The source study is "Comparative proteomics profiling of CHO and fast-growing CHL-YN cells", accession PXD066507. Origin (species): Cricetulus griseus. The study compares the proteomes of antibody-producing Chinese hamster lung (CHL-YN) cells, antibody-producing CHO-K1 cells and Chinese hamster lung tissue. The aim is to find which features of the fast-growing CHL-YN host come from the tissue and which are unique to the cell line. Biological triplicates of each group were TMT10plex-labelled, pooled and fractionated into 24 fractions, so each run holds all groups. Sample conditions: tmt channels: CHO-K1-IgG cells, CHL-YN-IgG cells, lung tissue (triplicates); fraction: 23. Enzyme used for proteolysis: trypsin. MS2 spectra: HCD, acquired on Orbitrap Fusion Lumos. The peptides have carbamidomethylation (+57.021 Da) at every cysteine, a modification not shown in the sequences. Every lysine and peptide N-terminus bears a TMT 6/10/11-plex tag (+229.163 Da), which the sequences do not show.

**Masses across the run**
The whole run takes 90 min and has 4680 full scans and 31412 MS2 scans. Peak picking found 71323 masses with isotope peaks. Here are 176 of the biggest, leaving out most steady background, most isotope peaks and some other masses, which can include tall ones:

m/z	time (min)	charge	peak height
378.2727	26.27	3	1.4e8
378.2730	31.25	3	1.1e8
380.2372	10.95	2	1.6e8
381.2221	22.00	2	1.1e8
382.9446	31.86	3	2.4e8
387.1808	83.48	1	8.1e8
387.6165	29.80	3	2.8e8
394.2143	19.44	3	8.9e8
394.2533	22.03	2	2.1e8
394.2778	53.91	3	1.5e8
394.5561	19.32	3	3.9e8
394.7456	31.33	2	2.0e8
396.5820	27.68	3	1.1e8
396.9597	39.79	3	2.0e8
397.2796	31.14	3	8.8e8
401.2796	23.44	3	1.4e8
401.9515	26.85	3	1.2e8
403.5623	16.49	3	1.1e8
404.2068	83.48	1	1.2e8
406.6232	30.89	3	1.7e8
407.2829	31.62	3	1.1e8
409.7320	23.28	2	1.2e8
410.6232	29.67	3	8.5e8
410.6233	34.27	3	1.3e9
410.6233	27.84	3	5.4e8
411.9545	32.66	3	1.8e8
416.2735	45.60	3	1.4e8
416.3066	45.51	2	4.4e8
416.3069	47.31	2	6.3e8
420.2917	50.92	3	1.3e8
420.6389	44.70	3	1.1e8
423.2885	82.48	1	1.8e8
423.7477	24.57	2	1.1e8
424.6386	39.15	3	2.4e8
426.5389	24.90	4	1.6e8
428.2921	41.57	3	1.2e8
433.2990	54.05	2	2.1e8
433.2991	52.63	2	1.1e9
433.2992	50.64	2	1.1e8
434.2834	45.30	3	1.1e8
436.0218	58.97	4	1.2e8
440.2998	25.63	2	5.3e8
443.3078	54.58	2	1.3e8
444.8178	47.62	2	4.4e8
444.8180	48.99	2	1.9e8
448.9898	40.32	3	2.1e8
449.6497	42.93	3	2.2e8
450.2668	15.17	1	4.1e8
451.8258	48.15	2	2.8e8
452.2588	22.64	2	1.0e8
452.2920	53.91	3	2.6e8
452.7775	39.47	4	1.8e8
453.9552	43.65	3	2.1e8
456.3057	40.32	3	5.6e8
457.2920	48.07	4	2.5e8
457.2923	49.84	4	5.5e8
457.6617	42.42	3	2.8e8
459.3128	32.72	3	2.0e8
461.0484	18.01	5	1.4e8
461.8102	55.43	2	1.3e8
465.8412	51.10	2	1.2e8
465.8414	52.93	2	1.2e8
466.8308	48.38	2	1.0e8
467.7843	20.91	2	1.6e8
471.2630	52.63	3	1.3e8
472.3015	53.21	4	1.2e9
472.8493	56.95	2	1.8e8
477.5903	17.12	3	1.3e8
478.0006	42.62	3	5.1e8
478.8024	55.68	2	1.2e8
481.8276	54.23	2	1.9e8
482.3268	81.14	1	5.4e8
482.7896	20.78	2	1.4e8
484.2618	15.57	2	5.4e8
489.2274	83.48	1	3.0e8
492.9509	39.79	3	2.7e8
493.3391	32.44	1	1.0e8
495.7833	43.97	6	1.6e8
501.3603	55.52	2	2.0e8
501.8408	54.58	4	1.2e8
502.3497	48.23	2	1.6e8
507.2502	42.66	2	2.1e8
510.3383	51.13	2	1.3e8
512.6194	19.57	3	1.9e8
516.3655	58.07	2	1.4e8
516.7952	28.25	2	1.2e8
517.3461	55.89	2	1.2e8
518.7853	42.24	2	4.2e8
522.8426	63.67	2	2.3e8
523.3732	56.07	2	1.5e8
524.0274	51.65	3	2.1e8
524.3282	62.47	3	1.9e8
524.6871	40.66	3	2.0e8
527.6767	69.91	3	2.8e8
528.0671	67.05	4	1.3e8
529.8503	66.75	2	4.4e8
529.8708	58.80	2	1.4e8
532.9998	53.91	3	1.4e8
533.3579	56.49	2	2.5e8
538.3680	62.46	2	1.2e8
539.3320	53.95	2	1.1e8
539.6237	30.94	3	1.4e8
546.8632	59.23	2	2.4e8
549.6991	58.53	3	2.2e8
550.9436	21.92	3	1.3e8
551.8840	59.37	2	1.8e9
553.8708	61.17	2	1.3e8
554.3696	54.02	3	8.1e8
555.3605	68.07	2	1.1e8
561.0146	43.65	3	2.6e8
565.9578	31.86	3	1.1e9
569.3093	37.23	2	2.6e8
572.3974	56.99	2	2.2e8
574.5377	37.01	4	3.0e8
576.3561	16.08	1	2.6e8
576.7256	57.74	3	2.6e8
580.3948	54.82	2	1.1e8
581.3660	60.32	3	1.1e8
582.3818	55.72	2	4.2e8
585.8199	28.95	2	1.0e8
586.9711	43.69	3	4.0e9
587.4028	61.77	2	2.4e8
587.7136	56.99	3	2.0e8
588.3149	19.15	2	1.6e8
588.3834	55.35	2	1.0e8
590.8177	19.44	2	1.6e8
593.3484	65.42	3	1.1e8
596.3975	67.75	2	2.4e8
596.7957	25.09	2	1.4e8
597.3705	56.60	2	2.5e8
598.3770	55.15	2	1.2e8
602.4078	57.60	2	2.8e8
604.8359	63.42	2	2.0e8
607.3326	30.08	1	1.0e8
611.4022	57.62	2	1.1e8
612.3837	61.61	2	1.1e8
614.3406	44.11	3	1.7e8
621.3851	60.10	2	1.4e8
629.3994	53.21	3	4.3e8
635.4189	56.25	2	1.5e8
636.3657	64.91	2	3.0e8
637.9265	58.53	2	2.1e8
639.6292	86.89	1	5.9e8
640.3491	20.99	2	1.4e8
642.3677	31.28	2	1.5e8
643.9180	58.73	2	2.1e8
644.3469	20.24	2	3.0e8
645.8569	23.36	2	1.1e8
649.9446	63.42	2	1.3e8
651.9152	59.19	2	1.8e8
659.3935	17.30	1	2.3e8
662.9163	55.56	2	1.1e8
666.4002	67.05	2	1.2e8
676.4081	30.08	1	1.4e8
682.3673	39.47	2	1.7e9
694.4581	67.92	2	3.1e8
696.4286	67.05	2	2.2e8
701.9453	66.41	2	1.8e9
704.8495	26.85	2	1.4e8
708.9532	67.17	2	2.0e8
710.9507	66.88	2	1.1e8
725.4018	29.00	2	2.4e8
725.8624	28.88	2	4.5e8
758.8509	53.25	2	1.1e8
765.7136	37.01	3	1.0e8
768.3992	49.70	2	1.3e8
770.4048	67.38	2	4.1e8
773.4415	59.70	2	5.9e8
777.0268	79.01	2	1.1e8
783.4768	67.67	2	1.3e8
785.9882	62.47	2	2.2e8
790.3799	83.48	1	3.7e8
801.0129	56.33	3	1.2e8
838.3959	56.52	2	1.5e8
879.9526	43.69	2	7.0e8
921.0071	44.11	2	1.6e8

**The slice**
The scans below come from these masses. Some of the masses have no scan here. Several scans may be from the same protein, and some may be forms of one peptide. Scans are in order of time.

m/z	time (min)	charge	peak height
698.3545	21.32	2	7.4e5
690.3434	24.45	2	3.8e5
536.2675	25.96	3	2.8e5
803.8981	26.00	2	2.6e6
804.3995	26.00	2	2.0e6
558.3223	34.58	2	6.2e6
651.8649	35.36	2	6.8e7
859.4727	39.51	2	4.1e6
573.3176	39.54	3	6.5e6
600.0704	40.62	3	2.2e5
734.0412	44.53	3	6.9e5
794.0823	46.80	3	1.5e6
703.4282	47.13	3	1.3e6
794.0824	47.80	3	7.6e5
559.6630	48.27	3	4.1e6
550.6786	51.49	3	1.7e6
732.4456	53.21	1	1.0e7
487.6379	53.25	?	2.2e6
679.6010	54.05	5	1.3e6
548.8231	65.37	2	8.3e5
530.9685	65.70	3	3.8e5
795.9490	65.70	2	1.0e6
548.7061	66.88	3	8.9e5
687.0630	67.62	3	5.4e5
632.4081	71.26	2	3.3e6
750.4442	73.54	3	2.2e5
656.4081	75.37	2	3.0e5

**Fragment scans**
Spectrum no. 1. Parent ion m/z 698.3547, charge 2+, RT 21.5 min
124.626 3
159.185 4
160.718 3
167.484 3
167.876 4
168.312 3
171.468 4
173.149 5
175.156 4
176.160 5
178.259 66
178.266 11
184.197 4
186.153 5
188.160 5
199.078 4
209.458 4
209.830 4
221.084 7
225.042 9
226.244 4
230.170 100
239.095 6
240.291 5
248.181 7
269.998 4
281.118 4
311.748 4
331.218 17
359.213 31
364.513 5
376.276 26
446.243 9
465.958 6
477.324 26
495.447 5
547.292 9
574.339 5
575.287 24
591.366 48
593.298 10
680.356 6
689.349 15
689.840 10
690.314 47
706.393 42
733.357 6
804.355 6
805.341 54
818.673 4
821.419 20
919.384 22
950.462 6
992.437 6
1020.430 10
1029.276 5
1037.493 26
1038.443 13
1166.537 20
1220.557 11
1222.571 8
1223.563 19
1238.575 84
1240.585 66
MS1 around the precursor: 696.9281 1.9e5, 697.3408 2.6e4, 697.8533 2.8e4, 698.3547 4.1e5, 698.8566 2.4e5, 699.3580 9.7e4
Explained peaks:
  376.276 y1 +K
  477.324 y2 +T
  591.366 y3 +N
  706.393 y4 +D
  821.419 y5 +N[Deamidated]
  950.462 y6 +E
  1037.493 y7 +S
  359.213 b1 +E
  446.243 b2 +S
  575.287 b3 +E
  690.314 b4 +N[Deamidated]
  805.341 b5 +D
  919.384 b6 +N
  1020.430 b7 +T
  574.339 y3-17
  331.218 a1
  547.292 a3
  992.437 a7
  689.349 p-18(2+)
  689.840 p-17(2+)
  230.170 cleaved tag
Shortlist:
- ESEN[Deamidated]DNTK | 0.99

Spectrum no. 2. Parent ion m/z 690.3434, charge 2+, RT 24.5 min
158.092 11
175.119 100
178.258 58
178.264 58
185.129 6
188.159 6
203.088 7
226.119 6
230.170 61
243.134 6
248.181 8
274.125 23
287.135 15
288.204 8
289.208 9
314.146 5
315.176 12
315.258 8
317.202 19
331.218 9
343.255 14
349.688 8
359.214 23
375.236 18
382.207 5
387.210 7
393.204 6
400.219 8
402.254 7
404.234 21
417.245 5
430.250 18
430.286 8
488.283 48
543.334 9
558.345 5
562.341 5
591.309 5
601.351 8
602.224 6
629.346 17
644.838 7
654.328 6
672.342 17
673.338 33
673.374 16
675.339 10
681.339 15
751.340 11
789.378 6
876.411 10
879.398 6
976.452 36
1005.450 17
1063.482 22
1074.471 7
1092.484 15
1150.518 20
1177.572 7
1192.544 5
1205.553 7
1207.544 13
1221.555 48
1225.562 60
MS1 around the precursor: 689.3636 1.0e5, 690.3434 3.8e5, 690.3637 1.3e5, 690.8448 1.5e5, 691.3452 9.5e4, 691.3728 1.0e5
Explained peaks:
  175.119 y1 +R
  288.204 y2 +I
  375.236 y3 +S
  591.309 y5 +SE
  751.340 y6 +C
  879.398 y7 +Q
  976.452 y8 +P
  1063.482 y9 +S
  317.202 b1 +S
  404.234 b2 +S
  629.346 b4 +PQ
  789.378 b5 +C
  876.411 b6 +S
  1005.450 b7 +E
  1092.484 b8 +S
  158.092 y1-17
  1074.471 b8-18
  289.208 a1
  601.351 a4
  681.339 p-18(2+)
  602.224 internal PQCSE
  230.170 cleaved tag
Shortlist:
- SSPQCSESIR | 0.99

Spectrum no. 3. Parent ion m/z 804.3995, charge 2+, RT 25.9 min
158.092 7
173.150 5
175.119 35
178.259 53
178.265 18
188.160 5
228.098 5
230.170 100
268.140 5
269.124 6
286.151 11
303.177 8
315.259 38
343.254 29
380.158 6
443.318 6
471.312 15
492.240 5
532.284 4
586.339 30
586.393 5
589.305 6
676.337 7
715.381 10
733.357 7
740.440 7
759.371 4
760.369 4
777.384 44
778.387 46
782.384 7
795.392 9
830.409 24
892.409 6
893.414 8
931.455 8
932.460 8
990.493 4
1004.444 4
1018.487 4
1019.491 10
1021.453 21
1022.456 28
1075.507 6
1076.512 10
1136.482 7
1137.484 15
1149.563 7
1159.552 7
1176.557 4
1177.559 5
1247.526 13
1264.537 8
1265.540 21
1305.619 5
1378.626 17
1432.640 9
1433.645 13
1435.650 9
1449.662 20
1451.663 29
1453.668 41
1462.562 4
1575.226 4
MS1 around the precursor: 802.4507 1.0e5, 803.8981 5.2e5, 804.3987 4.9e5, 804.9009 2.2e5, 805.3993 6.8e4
Explained peaks:
  175.119 y1 +R
  303.177 y2 +Q
  532.284 y4 +TQ
  589.305 y5 +G
  676.337 y6 +S
  777.384 y7 +T
  892.409 y8 +D
  1021.453 y9 +E
  1136.482 y10 +D
  1264.537 y11 +Q
  343.254 b1 +I
  471.312 b2 +Q
  586.339 b3 +D
  715.381 b4 +E
  830.409 b5 +D
  931.455 b6 +T
  1018.487 b7 +S
  1075.507 b8 +G
  1176.557 b9 +T
  158.092 y1-17
  286.151 y2-17
  759.371 y7-18
  315.259 a1
  443.318 a2
  990.493 a7
  230.170 cleaved tag
  760.369 y7-18 isotope
  778.387 y7 isotope
  893.414 y8 isotope
  932.460 b6 isotope
  1019.491 b7 isotope
  1022.456 y9 isotope
  1076.512 b8 isotope
  1137.484 y10 isotope
  1177.559 b9 isotope
  1265.540 y11 isotope
Shortlist:
- IQDEDTSGTQQR with an M+1 precursor | 0.99

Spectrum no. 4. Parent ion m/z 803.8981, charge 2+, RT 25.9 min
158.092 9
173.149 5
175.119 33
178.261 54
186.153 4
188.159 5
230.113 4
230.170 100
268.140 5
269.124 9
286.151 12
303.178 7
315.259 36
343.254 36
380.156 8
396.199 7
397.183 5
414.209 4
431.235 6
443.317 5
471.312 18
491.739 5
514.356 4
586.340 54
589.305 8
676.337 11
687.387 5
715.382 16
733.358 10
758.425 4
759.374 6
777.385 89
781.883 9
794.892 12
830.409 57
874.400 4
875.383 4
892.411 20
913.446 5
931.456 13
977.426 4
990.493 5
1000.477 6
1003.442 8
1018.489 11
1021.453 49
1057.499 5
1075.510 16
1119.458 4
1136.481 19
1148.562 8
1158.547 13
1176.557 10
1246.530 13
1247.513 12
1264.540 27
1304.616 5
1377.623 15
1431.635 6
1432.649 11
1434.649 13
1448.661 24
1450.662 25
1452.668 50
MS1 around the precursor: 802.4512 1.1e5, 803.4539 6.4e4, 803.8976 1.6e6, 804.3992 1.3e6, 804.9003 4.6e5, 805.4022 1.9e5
Explained peaks:
  175.119 y1 +R
  303.178 y2 +Q
  431.235 y3 +Q
  589.305 y5 +GT
  676.337 y6 +S
  777.385 y7 +T
  892.411 y8 +D
  1021.453 y9 +E
  1136.481 y10 +D
  1264.540 y11 +Q
  343.254 b1 +I
  471.312 b2 +Q
  586.340 b3 +D
  715.382 b4 +E
  830.409 b5 +D
  931.456 b6 +T
  1018.489 b7 +S
  1075.510 b8 +G
  1176.557 b9 +T
  1304.616 b10 +Q
  158.092 y1-17
  286.151 y2-17
  414.209 y3-17
  759.374 y7-18
  874.400 y8-18
  875.383 y8-17
  1003.442 y9-18
  1119.458 y10-17
  1246.530 y11-18
  1247.513 y11-17
  913.446 b6-18
  1000.477 b7-18
  1057.499 b8-18
  1158.547 b9-18
  315.259 a1
  443.317 a2
  687.387 a4
  990.493 a7
  1148.562 a9
  794.892 p-18(2+)
  230.113 internal TQ
  230.170 cleaved tag
Shortlist:
- IQDEDTSGTQQR | 0.99

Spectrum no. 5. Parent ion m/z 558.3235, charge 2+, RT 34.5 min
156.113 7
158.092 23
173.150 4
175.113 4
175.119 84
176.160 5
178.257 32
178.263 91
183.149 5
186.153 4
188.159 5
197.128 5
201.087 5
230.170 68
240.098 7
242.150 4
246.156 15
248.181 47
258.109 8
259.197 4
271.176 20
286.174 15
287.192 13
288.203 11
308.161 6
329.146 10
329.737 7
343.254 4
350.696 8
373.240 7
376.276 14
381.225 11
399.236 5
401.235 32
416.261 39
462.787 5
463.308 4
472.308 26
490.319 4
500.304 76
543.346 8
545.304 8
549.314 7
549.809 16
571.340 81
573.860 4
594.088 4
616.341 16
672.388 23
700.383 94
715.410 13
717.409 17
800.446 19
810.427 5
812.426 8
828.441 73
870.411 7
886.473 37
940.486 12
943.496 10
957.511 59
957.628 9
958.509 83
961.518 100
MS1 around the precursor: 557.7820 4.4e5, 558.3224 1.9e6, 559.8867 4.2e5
Explained peaks:
  175.119 y1 +R
  288.203 y2 +L
  416.261 y3 +Q
  545.304 y4 +E
  616.341 y5 +A
  715.410 y6 +V
  287.192 b1 +G
  401.235 b2 +N
  500.304 b3 +V
  571.340 b4 +A
  700.383 b5 +E
  828.441 b6 +Q
  158.092 y1-17
  271.176 y2-17
  399.236 y3-17
  812.426 y7-17
  810.427 b6-18
  259.197 a1
  373.240 a2
  472.308 a3
  543.346 a4
  672.388 a5
  800.446 a6
  549.314 p-18(2+)
  549.809 p-17(2+)
  201.087 internal AE
  240.098 internal EQ-18
  242.150 internal QL
  258.109 internal EQ
  329.146 internal AEQ
  230.170 cleaved tag
Shortlist:
- GNVAEQLR | 0.99

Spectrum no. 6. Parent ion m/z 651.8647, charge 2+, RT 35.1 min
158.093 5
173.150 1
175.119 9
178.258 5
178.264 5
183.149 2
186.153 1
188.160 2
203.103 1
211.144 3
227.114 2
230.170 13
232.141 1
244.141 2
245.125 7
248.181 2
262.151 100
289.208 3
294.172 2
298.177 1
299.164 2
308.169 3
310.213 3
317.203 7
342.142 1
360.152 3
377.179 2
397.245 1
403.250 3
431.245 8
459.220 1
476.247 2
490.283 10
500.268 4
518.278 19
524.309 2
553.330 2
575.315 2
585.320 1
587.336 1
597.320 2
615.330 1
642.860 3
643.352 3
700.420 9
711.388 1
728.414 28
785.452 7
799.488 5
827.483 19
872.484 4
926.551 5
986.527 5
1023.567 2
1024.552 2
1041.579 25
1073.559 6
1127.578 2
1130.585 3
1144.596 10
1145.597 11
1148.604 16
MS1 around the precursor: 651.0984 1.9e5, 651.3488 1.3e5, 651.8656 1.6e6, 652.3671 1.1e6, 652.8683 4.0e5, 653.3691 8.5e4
Explained peaks:
  175.119 y1 +R
  262.151 y2 +S
  377.179 y3 +D
  476.247 y4 +V
  575.315 y5 +V
  785.452 y7 +PI
  872.484 y8 +S
  986.527 y9 +N
  317.203 b1 +S
  431.245 b2 +N
  518.278 b3 +S
  615.330 b4 +P
  728.414 b5 +I
  827.483 b6 +V
  926.551 b7 +V
  1041.579 b8 +D
  158.093 y1-17
  244.141 y2-18
  245.125 y2-17
  360.152 y3-17
  459.220 y4-17
  500.268 b3-18
  597.320 b4-18
  711.388 b5-17
  1023.567 b8-18
  1024.552 b8-17
  289.208 a1
  403.250 a2
  490.283 a3
  587.336 a4
  700.420 a5
  799.488 a6
  642.860 p-18(2+)
  643.352 p-17(2+)
  183.149 internal PI-28
  211.144 internal PI
  298.177 internal SPI
  310.213 internal PIV
  397.245 internal SPIV
  524.309 internal PIVVD
  230.170 cleaved tag
Shortlist:
- SNSPIVVDSR | 0.99

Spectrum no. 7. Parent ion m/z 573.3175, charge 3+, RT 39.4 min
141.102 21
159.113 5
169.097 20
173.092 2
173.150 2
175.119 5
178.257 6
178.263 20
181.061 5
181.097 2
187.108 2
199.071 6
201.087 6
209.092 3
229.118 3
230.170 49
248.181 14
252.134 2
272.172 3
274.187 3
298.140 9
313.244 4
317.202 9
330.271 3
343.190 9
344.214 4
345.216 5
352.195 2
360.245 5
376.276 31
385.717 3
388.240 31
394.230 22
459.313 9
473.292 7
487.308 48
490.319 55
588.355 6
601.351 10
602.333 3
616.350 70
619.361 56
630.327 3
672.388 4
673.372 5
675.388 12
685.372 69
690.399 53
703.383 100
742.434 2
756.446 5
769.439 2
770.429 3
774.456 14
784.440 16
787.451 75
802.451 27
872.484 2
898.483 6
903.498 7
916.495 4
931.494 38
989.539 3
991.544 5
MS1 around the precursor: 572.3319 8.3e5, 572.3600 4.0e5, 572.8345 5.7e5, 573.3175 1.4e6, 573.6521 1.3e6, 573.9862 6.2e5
Explained peaks:
  376.276 y1 +K
  490.319 y2 +N
  619.361 y3 +E
  690.399 y4 +A
  787.451 y5 +P
  394.230 y5(2+)
  916.495 y6 +E
  317.202 b1 +S
  388.240 b2 +A
  487.308 b3 +V
  616.350 b4 +E
  703.383 b5 +S
  802.451 b6 +V
  931.494 b7 +E
  473.292 y2-17
  601.351 y3-18
  602.333 y3-17
  672.388 y4-18
  673.372 y4-17
  769.439 y5-18
  770.429 y5-17
  385.717 y5-17(2+)
  898.483 y6-18
  685.372 b5-18
  784.440 b6-18
  360.245 a2
  459.313 a3
  588.355 a4
  675.388 a5
  774.456 a6
  903.498 a7
  141.102 internal PA-28
  159.113 internal SV-28
  169.097 internal PA
  173.092 internal AE-28
  187.108 internal SV
  201.087 internal AE
  229.118 internal VE
  298.140 internal EPA
  230.170 cleaved tag
Shortlist:
- SAVESVEPAENK | 0.99

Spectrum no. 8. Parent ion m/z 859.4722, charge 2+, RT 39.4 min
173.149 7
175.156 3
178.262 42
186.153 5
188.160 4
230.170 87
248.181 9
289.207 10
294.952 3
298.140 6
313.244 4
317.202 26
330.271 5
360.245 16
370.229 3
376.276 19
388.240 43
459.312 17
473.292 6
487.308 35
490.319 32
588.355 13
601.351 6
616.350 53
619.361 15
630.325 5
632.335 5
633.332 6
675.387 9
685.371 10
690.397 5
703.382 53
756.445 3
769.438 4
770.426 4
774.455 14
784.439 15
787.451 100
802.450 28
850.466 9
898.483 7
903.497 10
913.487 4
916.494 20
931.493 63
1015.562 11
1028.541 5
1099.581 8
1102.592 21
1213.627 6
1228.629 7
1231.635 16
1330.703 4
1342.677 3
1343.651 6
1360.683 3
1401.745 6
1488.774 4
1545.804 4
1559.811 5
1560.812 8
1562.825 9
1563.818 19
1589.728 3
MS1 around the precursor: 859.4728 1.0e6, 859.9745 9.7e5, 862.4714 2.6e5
The same neutral mass as scan 7, at another charge and at about the same time. The peaks in common include that scan's b6, b7, y1, y2, y3, y4, y5 and y6.
Explained peaks:
  376.276 y1 +K
  490.319 y2 +N
  619.361 y3 +E
  690.397 y4 +A
  787.451 y5 +P
  916.494 y6 +E
  1015.562 y7 +V
  1102.592 y8 +S
  1231.635 y9 +E
  1330.703 y10 +V
  1401.745 y11 +A
  317.202 b1 +S
  388.240 b2 +A
  487.308 b3 +V
  616.350 b4 +E
  703.382 b5 +S
  802.450 b6 +V
  931.493 b7 +E
  1028.541 b8 +P
  1099.581 b9 +A
  1228.629 b10 +E
  1342.677 b11 +N
  473.292 y2-17
  601.351 y3-18
  769.438 y5-18
  770.426 y5-17
  898.483 y6-18
  1213.627 y9-18
  370.229 b2-18
  685.371 b5-18
  784.439 b6-18
  913.487 b7-18
  289.207 a1
  360.245 a2
  459.312 a3
  588.355 a4
  675.387 a5
  774.455 a6
  903.497 a7
  850.466 p-18(2+)
  298.140 internal EPA
  230.170 cleaved tag
Shortlist:
- SAVESVEPAENK | 0.99

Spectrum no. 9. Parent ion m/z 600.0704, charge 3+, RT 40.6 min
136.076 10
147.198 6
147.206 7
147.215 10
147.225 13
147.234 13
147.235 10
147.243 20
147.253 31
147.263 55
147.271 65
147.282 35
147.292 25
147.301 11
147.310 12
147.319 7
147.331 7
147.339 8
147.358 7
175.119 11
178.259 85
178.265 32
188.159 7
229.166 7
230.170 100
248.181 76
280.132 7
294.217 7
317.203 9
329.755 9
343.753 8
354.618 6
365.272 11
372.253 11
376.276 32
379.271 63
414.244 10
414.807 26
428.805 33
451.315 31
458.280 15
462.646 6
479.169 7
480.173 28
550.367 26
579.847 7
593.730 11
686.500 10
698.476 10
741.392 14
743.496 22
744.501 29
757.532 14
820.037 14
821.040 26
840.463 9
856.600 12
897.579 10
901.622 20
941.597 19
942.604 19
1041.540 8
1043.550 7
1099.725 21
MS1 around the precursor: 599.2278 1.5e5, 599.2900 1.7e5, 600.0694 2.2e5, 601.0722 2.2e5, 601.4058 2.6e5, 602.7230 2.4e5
Explained peaks: -
Shortlist: no reliable match

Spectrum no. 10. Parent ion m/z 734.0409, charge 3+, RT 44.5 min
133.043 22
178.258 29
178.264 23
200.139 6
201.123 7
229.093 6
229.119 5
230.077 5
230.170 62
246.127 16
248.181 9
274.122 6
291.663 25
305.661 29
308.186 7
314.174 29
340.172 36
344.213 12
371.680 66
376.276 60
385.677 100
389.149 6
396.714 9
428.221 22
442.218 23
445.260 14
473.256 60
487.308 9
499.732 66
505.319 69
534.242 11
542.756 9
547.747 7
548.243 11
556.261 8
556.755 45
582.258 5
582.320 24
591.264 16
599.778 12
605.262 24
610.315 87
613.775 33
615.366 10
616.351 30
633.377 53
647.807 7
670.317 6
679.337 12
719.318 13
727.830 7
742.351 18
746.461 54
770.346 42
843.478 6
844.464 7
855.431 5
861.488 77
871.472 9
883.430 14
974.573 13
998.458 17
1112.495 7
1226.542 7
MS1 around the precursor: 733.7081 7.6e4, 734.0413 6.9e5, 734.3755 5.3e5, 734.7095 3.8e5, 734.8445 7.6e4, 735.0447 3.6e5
Explained peaks:
  376.276 y1 +K
  505.319 y2 +E
  633.377 y3 +Q
  746.461 y4 +L
  861.488 y5 +D
  974.573 y6 +I
  344.213 b1 +N
  473.256 b2 +E
  610.315 b3 +H
  305.661 b3(2+)
  770.346 b4 +C
  385.677 b4(2+)
  883.430 b5 +I
  442.218 b5(2+)
  998.458 b6 +D
  499.732 b6(2+)
  1112.495 b7 +N
  556.755 b7(2+)
  1226.542 b8 +N
  613.775 b8(2+)
  670.317 b9(2+) +I
  727.830 b10(2+) +D
  487.308 y2-18
  615.366 y3-18
  616.351 y3-17
  308.186 y3-18(2+)
  843.478 y5-18
  844.464 y5-17
  855.431 y12-18(2+)
  547.747 b7-18(2+)
  548.243 b7-17(2+)
  605.262 b8-17(2+)
  719.318 b10-17(2+)
  445.260 a2
  582.320 a3
  742.351 a4
  201.123 internal ID-28
  229.093 internal NN
  229.119 internal ID
  230.077 internal DN
  246.127 internal CI-28
  274.122 internal CI
  389.149 internal CID
  133.043 immonium C(cam)
  230.170 cleaved tag
Shortlist:
- NEHCIDNNIDLQEK | 0.99

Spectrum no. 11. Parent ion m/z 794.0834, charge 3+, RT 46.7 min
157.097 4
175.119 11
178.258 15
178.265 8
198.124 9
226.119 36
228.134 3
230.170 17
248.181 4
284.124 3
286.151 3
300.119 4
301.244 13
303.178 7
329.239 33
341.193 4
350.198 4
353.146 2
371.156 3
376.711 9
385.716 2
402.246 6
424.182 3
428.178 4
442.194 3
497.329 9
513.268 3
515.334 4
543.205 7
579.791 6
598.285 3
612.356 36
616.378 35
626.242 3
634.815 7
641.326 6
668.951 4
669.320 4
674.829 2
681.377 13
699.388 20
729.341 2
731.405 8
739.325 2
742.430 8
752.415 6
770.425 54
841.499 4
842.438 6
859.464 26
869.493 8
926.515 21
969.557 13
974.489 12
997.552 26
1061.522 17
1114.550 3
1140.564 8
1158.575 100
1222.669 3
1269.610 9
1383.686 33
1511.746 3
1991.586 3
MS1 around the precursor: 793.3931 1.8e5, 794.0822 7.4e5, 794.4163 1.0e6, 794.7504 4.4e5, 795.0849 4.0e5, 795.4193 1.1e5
Explained peaks:
  175.119 y1 +R
  303.178 y2 +Q
  402.246 y3 +V
  515.334 y4 +L
  616.378 y5 +T
  731.405 y6 +D
  859.464 y7 +Q
  974.489 y8 +D
  1061.522 y9 +S
  1158.575 y10 +P
  579.791 y10(2+)
  1383.686 y12 +PQ
  1511.746 y14 +GA
  329.239 b1 +V
  497.329 b3 +PA
  612.356 b4 +N[Deamidated]
  699.388 b5 +S
  770.425 b6 +A
  869.493 b7 +V
  926.515 b8 +G
  997.552 b9 +A
  1222.669 b11 +PQ
  286.151 y2-17
  842.438 y7-17
  1140.564 y10-18
  1269.610 y11-17
  634.815 y11-18(2+)
  681.377 b5-18
  752.415 b6-18
  301.244 a1
  742.430 a6
  841.499 a7
  969.557 a9
  157.097 internal VG
  198.124 internal PQ-28
  226.119 internal PQ
  228.134 internal VQ
  284.124 internal PAN[Deamidated]
  300.119 internal PSD
  371.156 internal PAN[Deamidated]S
  428.178 internal QPSD
  442.194 internal PAN[Deamidated]SA
  543.205 internal PSDQD
  230.170 cleaved tag
Shortlist:
- VPAN[Deamidated]SAVGAPQPSDQDTLVQR | 0.99

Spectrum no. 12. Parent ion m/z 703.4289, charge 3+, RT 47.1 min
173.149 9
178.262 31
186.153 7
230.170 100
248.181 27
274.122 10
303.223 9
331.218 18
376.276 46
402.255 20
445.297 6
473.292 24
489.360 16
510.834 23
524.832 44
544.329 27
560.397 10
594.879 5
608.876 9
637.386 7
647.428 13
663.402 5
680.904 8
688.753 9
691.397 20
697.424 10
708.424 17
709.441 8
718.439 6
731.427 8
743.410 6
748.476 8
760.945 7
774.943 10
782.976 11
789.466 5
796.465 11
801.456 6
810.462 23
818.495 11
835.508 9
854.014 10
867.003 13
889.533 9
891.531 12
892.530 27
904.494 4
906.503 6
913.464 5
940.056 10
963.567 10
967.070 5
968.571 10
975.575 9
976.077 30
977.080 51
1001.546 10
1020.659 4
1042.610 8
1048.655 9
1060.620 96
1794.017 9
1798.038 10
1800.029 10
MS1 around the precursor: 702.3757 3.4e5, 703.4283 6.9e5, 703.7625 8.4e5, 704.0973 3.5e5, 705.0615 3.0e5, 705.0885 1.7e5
Explained peaks:
  376.276 y1 +K
  489.360 y2 +I
  560.397 y3 +A
  647.428 y4 +S
  748.476 y5 +T
  835.508 y6 +S
  892.530 y7 +G
  963.567 y8 +A
  1060.620 y9 +P
  709.441 y10(2+) +K
  782.976 y11(2+) +F
  818.495 y12(2+) +A
  854.014 y13(2+) +A
  889.533 y14(2+) +A
  331.218 b1 +T
  402.255 b2 +A
  473.292 b3 +A
  544.329 b4 +A
  691.397 b5 +F
  1048.655 b6 +K
  524.832 b6(2+)
  608.876 b8(2+) +PA
  637.386 b9(2+) +G
  680.904 b10(2+) +S
  731.427 b11(2+) +T
  774.943 b12(2+) +S
  810.462 b13(2+) +A
  867.003 b14(2+) +I
  1042.610 y9-18
  801.456 b13-18(2+)
  303.223 a1
  445.297 a3
  663.402 a5
  1020.659 a6
  697.424 p-18(3+)
  230.170 cleaved tag
Shortlist:
- TAAAFKPAGSTSAIK | 0.99

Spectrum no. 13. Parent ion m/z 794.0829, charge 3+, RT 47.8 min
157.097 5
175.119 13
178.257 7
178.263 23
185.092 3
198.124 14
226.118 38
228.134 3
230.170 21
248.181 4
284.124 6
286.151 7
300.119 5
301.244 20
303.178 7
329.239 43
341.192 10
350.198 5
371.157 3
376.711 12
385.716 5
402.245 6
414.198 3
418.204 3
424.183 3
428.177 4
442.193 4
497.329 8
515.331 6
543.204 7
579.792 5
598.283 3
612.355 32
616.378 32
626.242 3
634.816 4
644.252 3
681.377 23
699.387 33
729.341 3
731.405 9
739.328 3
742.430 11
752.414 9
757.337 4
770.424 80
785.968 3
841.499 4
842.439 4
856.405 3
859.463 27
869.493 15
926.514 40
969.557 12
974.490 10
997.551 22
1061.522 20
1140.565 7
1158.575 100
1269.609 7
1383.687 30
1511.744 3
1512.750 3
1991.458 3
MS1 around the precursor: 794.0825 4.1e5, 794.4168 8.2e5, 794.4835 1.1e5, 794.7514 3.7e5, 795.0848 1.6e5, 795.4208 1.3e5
The same precursor as scan 11. The peaks in common include that scan's y6, y7, y8, y9, y10, y10(2+), y12 and y14.
Explained peaks:
  175.119 y1 +R
  303.178 y2 +Q
  402.245 y3 +V
  515.331 y4 +L
  616.378 y5 +T
  731.405 y6 +D
  859.463 y7 +Q
  974.490 y8 +D
  1061.522 y9 +S
  1158.575 y10 +P
  579.792 y10(2+)
  1383.687 y12 +PQ
  1511.744 y14 +GA
  329.239 b1 +V
  497.329 b3 +PA
  612.355 b4 +N[Deamidated]
  699.387 b5 +S
  770.424 b6 +A
  869.493 b7 +V
  926.514 b8 +G
  997.551 b9 +A
  286.151 y2-17
  842.439 y7-17
  1140.565 y10-18
  1269.609 y11-17
  634.816 y11-18(2+)
  681.377 b5-18
  752.414 b6-18
  301.244 a1
  742.430 a6
  841.499 a7
  969.557 a9
  157.097 internal VG
  185.092 internal PS
  198.124 internal PQ-28
  226.118 internal PQ
  228.134 internal VQ
  284.124 internal PAN[Deamidated]
  300.119 internal PSD
  371.157 internal PAN[Deamidated]S
  428.177 internal QPSD
  442.193 internal PAN[Deamidated]SA
  543.204 internal PSDQD
  644.252 internal PSDQDT
  230.170 cleaved tag
  1512.750 y14 isotope
Shortlist:
- VPAN[Deamidated]SAVGAPQPSDQDTLVQR | 0.99

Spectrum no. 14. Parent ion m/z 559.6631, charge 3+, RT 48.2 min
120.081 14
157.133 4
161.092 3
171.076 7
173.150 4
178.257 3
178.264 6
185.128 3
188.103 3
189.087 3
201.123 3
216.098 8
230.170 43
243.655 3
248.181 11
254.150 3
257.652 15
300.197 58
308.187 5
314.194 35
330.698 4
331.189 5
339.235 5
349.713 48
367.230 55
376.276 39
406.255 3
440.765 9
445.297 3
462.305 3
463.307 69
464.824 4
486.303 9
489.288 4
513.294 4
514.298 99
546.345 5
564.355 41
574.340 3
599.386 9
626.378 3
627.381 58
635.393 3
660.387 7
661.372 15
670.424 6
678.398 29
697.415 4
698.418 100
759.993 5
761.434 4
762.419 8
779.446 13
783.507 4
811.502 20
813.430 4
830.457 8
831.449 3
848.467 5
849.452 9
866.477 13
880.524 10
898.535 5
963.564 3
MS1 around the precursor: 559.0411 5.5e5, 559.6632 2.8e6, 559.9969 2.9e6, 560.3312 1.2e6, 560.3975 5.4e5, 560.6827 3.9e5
Explained peaks:
  376.276 y1 +K
  463.307 y2 +S
  564.355 y3 +T
  678.398 y4 +N
  779.446 y5 +T
  866.477 y6 +S
  367.230 b1 +H
  514.298 b2 +F
  257.652 b2(2+)
  627.381 b3 +I
  314.194 b3(2+)
  698.418 b4 +A
  349.713 b4(2+)
  811.502 b5 +L
  406.255 b5(2+)
  898.535 b6 +S
  445.297 y2-18
  546.345 y3-18
  660.387 y4-18
  661.372 y4-17
  330.698 y4-18(2+)
  331.189 y4-17(2+)
  761.434 y5-18
  762.419 y5-17
  848.467 y6-18
  849.452 y6-17
  880.524 b6-18
  440.765 b6-18(2+)
  339.235 a1
  486.303 a2
  599.386 a3
  670.424 a4
  783.507 a5
  157.133 internal IA-28
  161.092 internal ST-28
  171.076 internal ST-18
  185.128 internal IA
  188.103 internal TN-28
  189.087 internal ST
  201.123 internal LS
  216.098 internal TN
  120.081 immonium F
  230.170 cleaved tag
Shortlist:
- HFIALSTNTSK | 0.99

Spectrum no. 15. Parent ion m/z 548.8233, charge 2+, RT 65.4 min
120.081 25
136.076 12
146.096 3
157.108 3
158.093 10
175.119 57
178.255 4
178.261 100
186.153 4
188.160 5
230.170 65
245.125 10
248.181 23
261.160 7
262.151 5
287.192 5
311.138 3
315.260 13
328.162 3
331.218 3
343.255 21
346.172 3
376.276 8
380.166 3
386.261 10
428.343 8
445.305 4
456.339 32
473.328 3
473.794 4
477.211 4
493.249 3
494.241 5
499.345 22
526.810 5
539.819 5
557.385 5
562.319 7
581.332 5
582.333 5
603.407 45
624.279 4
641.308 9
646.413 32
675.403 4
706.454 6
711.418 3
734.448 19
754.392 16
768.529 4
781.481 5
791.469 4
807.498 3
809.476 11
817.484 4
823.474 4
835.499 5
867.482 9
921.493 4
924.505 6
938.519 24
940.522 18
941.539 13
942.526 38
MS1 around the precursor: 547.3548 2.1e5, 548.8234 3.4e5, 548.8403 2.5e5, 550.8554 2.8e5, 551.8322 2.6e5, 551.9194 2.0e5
Explained peaks:
  175.119 y1 +R
  262.151 y2 +S
  494.241 y4 +MT
  641.308 y5 +F
  754.392 y6 +L
  343.255 b1 +L
  456.339 b2 +L
  603.407 b3 +F
  734.448 b4 +M
  835.499 b5 +T
  157.108 y1-18
  158.093 y1-17
  245.125 y2-17
  346.172 y3-17
  477.211 y4-17
  624.279 y5-17
  817.484 b5-18
  315.260 a1
  428.343 a2
  706.454 a4
  807.498 a5
  539.819 p-18(2+)
  380.166 internal FMT
  493.249 internal LFMT
  120.081 immonium F
  230.170 cleaved tag
Shortlist:
- LLFMTSR | 0.99
Looks chimeric with: GVIFYLR, charge 2, m/z 548.84; its peaks: b2 386.261, b3 499.345, b4 646.413, y5 711.418, b5 809.476

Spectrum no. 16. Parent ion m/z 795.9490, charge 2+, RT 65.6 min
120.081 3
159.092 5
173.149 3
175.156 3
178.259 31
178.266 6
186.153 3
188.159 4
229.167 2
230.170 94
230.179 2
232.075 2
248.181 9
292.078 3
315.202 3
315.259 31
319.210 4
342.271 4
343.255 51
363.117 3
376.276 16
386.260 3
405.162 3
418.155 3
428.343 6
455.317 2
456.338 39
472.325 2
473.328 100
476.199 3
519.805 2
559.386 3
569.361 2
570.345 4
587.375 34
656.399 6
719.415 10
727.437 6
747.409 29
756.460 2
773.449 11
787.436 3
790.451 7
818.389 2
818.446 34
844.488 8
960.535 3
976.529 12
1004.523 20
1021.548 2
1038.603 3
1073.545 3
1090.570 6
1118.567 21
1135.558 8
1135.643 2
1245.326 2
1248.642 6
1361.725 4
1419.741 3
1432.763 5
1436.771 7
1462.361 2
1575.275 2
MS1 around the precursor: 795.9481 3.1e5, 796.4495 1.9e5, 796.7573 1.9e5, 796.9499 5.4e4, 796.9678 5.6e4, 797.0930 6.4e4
Explained peaks:
  376.276 y1 +K
  473.328 y2 +P
  773.449 y4 +WN
  844.488 y5 +A
  1135.558 y7 +MC
  1248.642 y8 +I
  343.255 b1 +I
  456.338 b2 +I
  587.375 b3 +M
  747.409 b4 +C
  818.446 b5 +A
  1004.523 b6 +W
  1118.567 b7 +N
  455.317 y2-18
  569.361 y3-18
  570.345 y3-17
  315.259 a1
  428.343 a2
  559.386 a3
  719.415 a4
  790.451 a5
  976.529 a6
  1090.570 a7
  787.436 p-17(2+)
  232.075 internal CA
  292.078 internal MC
  363.117 internal MCA
  405.162 internal IMC
  418.155 internal CAW
  476.199 internal IMCA
  159.092 immonium W
  230.170 cleaved tag
Shortlist:
- IIMCAWNPK | 0.99

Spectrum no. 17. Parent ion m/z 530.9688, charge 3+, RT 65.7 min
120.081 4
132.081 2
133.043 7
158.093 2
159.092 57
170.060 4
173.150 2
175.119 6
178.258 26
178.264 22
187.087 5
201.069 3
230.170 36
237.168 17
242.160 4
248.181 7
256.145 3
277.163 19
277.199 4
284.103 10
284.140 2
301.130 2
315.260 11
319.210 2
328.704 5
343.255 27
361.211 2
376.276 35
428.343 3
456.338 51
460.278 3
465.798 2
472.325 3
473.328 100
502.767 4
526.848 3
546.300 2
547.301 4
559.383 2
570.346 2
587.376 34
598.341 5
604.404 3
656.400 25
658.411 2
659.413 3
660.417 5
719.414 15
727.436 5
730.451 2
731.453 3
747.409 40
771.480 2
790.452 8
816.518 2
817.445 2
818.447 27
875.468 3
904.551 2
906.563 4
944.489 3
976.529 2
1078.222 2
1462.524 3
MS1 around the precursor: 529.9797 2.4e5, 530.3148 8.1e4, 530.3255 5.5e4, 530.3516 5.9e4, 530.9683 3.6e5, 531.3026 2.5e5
The same neutral mass as scan 16, in a different charge state and at about the same time. Recurring here: that scan's b1, b2, b3, b4, b5, y1 and y2.
Explained peaks:
  376.276 y1 +K
  473.328 y2 +P
  237.168 y2(2+)
  502.767 y6(2+)
  343.255 b1 +I
  456.338 b2 +I
  587.376 b3 +M
  747.409 b4 +C
  818.447 b5 +A
  570.346 y3-17
  315.260 a1
  428.343 a2
  559.383 a3
  719.414 a4
  790.452 a5
  301.130 internal WN
  133.043 immonium C(cam)
  159.092 immonium W
  230.170 cleaved tag
Shortlist:
- IIMCAWNPK | 0.99

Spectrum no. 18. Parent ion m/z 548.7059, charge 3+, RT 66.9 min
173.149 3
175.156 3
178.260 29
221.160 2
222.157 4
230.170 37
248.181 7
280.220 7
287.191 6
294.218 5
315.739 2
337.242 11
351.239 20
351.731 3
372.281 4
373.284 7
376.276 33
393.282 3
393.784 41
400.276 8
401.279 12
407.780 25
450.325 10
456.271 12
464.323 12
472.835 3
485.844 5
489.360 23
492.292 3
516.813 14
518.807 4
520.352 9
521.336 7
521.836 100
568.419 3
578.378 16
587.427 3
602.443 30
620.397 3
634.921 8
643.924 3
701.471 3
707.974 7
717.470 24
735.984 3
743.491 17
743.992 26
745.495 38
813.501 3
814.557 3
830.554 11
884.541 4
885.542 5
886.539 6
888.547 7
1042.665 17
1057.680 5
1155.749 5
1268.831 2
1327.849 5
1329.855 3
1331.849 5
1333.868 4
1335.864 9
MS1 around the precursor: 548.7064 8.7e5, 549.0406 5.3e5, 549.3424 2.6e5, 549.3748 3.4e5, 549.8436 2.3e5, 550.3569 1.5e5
Explained peaks:
  376.276 y1 +K
  489.360 y2 +L
  602.443 y3 +I
  717.470 y4 +D
  830.554 y5 +L
  1057.680 y7 +NL
  587.427 b1 +K
  294.218 b1(2+)
  701.471 b2 +N
  351.239 b2(2+)
  814.557 b3 +L
  407.780 b3(2+)
  464.323 b4(2+) +L
  1042.665 b5 +D
  521.836 b5(2+)
  1155.749 b6 +I
  578.378 b6(2+)
  1268.831 b7 +L
  634.921 b7(2+)
  230.170 cleaved tag
Shortlist:
- KNLLDILK | 0.99

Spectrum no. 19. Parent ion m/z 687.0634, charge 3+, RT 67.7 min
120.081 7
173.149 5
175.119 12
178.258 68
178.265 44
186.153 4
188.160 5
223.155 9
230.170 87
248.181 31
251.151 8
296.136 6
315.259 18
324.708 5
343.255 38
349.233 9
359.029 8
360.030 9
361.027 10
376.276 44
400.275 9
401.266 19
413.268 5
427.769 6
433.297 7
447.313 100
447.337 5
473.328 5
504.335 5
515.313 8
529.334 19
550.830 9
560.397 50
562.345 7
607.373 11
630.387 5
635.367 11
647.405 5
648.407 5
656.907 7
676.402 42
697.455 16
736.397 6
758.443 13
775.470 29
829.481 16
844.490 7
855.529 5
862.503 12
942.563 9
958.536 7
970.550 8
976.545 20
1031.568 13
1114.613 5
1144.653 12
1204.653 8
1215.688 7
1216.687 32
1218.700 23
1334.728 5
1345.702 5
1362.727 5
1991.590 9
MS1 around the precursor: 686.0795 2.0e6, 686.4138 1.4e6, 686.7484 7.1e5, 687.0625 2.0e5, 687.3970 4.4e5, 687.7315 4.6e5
Explained peaks:
  376.276 y1 +K
  447.313 y2 +A
  560.397 y3 +I
  697.455 y4 +H
  349.233 y4(2+)
  855.529 y6 +GT
  970.550 y7 +D
  343.255 b1 +I
  529.334 b2 +W
  676.402 b3 +F
  775.470 b4 +V
  862.503 b5 +S
  976.545 b6 +N
  1204.653 b8 +ID
  1362.727 b10 +GT
  844.490 b5-18
  958.536 b6-18
  1345.702 b10-17
  315.259 a1
  648.407 a3
  1334.728 a10
  223.155 internal HI-28
  251.151 internal HI
  296.136 internal GTH
  120.081 immonium F
  230.170 cleaved tag
Shortlist:
- IWFVSNIDGTHIAK | 0.99

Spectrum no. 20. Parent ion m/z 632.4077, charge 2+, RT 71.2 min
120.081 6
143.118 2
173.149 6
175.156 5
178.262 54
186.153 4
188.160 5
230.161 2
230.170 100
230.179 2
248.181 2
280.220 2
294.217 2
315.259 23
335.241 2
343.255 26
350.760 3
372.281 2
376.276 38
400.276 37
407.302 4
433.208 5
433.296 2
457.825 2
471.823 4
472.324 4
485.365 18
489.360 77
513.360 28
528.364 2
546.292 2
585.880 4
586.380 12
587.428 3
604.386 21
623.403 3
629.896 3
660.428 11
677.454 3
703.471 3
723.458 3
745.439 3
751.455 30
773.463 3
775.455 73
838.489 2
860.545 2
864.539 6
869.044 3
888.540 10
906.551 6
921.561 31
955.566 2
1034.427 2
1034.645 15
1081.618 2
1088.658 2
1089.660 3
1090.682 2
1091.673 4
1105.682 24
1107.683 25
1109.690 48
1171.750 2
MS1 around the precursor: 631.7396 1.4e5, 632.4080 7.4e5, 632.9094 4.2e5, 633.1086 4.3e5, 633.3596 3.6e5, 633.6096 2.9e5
Explained peaks:
  376.276 y1 +K
  489.360 y2 +I
  604.386 y3 +D
  751.455 y4 +F
  864.539 y5 +I
  921.561 y6 +G
  343.255 b1 +L
  400.276 b2 +G
  513.360 b3 +I
  660.428 b4 +F
  775.455 b5 +D
  888.540 b6 +I
  586.380 y3-18
  315.259 a1
  372.281 a2
  485.365 a3
  860.545 a6
  623.403 p-18(2+)
  433.208 internal GIFD
  120.081 immonium F
  230.170 cleaved tag
Shortlist:
- LGIFDIK | 0.99

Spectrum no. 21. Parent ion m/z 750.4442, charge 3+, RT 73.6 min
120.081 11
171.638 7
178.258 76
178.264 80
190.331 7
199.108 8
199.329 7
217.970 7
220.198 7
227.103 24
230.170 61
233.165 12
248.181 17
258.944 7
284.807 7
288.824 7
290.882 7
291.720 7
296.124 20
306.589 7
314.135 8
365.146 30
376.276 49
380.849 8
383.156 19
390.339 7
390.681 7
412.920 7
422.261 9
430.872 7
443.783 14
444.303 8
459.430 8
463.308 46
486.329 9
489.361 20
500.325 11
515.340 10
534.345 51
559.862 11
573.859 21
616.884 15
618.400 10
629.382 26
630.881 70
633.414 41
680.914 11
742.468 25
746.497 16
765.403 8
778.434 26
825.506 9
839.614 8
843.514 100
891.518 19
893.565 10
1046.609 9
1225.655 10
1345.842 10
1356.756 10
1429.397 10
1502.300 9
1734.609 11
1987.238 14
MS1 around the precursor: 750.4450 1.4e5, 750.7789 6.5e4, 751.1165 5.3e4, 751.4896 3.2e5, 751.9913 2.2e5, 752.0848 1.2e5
Explained peaks:
  376.276 y1 +K
  463.308 y2 +S
  534.345 y3 +A
  633.414 y4 +V
  746.497 y5 +I
  893.565 y6 +F
  444.303 b2 +TL
  515.340 b3 +A
  629.382 b4 +N
  742.468 b5 +L
  843.514 b6 +T
  1356.756 b11
  825.506 b6-18
  1225.655 b10-18
  296.124 internal PES-18
  314.135 internal PES
  120.081 immonium F
  230.170 cleaved tag
Shortlist:
- TLANLTPESSLFIVASK | 0.99

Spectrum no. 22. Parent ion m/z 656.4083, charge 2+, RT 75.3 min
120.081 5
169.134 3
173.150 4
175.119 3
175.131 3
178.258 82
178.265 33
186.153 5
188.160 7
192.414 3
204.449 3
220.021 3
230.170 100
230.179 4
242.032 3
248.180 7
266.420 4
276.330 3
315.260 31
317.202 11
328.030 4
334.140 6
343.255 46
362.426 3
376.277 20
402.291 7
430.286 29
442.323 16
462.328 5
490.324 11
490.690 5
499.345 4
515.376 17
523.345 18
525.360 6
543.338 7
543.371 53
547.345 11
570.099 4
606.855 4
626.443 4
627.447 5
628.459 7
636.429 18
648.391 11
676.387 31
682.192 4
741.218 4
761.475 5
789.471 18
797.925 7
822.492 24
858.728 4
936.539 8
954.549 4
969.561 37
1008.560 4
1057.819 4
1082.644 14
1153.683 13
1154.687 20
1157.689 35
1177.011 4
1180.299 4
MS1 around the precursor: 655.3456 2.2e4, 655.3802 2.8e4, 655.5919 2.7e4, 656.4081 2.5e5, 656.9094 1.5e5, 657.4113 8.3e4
Explained peaks:
  376.277 y1 +K
  523.345 y2 +F
  636.429 y3 +L
  822.492 y5 +GE
  969.561 y6 +F
  343.255 b1 +L
  490.324 b2 +F
  547.345 b3 +G
  676.387 b4 +E
  789.471 b5 +L
  936.539 b6 +F
  315.260 a1
  462.328 a2
  648.391 a4
  761.475 a5
  334.140 internal FGE
  120.081 immonium F
  230.170 cleaved tag
Shortlist:
- LFGELFK | 0.98

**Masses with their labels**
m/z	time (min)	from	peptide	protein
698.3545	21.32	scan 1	ESEN[Deamidated]DNTK	Pdlim5
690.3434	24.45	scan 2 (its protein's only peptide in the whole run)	SSPQCSESIR	Lysosomal Pro-X carboxypeptidase (A0A8C2LLI9) (rests on one peptide)
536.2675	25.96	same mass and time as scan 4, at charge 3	IQDEDTSGTQQR	R3H domain-containing protein 1 (G3GZQ7)
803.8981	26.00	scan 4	IQDEDTSGTQQR	R3H domain-containing protein 1 (G3GZQ7)
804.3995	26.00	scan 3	IQDEDTSGTQQR with an M+1 precursor	R3H domain-containing protein 1 (G3GZQ7)
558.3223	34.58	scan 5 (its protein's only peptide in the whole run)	GNVAEQLR	Ptgr2 (rests on one peptide)
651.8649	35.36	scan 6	SNSPIVVDSR	GPI
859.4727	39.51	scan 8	SAVESVEPAENK	Signal recognition particle 14 kDa protein (G3HHU4)
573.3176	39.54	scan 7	SAVESVEPAENK	Signal recognition particle 14 kDa protein (G3HHU4)
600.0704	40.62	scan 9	unknown	-
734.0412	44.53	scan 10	NEHCIDNNIDLQEK	R3H domain-containing protein 1 (G3GZQ7)
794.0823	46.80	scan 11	VPAN[Deamidated]SAVGAPQPSDQDTLVQR	Pdlim5
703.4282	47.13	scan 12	TAAAFKPAGSTSAIK	Pdlim5
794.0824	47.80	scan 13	VPAN[Deamidated]SAVGAPQPSDQDTLVQR	Pdlim5
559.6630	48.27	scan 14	HFIALSTNTSK	GPI
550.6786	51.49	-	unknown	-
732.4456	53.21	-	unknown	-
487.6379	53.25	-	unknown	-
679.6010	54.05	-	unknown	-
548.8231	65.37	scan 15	LLFMTSR	Integrator complex subunit 3 (A0A061IPT4)
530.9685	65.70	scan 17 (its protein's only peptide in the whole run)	IIMCAWNPK	Tyms (rests on one peptide)
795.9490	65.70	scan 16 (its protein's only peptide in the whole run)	IIMCAWNPK	Tyms (rests on one peptide)
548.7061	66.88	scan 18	KNLLDILK	Mrps31
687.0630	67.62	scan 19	IWFVSNIDGTHIAK	GPI
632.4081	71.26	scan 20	LGIFDIK	Mrps31
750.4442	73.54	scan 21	TLANLTPESSLFIVASK	GPI
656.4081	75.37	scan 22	LFGELFK	R3H domain-containing protein 1 (G3GZQ7)

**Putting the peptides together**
- Scans 1, 11, 12 and 13: 3 peptides of PDZ and LIM domain 5 (Pdlim5, A0A8C2N3Z8). These scans cover residues 297-304, 341-355 and 383-403 of its 592 residues.
- Scans 3, 4, 10 and 22: 3 peptides of R3H domain-containing protein 1 (I79_003350, G3GZQ7). These scans cover residues 31-44, 256-267 and 947-953 of its 1044 residues.
- Scans 6, 14, 19 and 21: 4 peptides of Glucose-6-phosphate isomerase (GPI, P50309). These scans cover residues 107-116, 181-211 and 242-252 of its 558 residues.
- Scans 18 and 20: 2 peptides of Small ribosomal subunit protein mS31 (Mrps31, A0A061IIF5). These scans cover residues 88-95 and 248-254 of its 387 residues.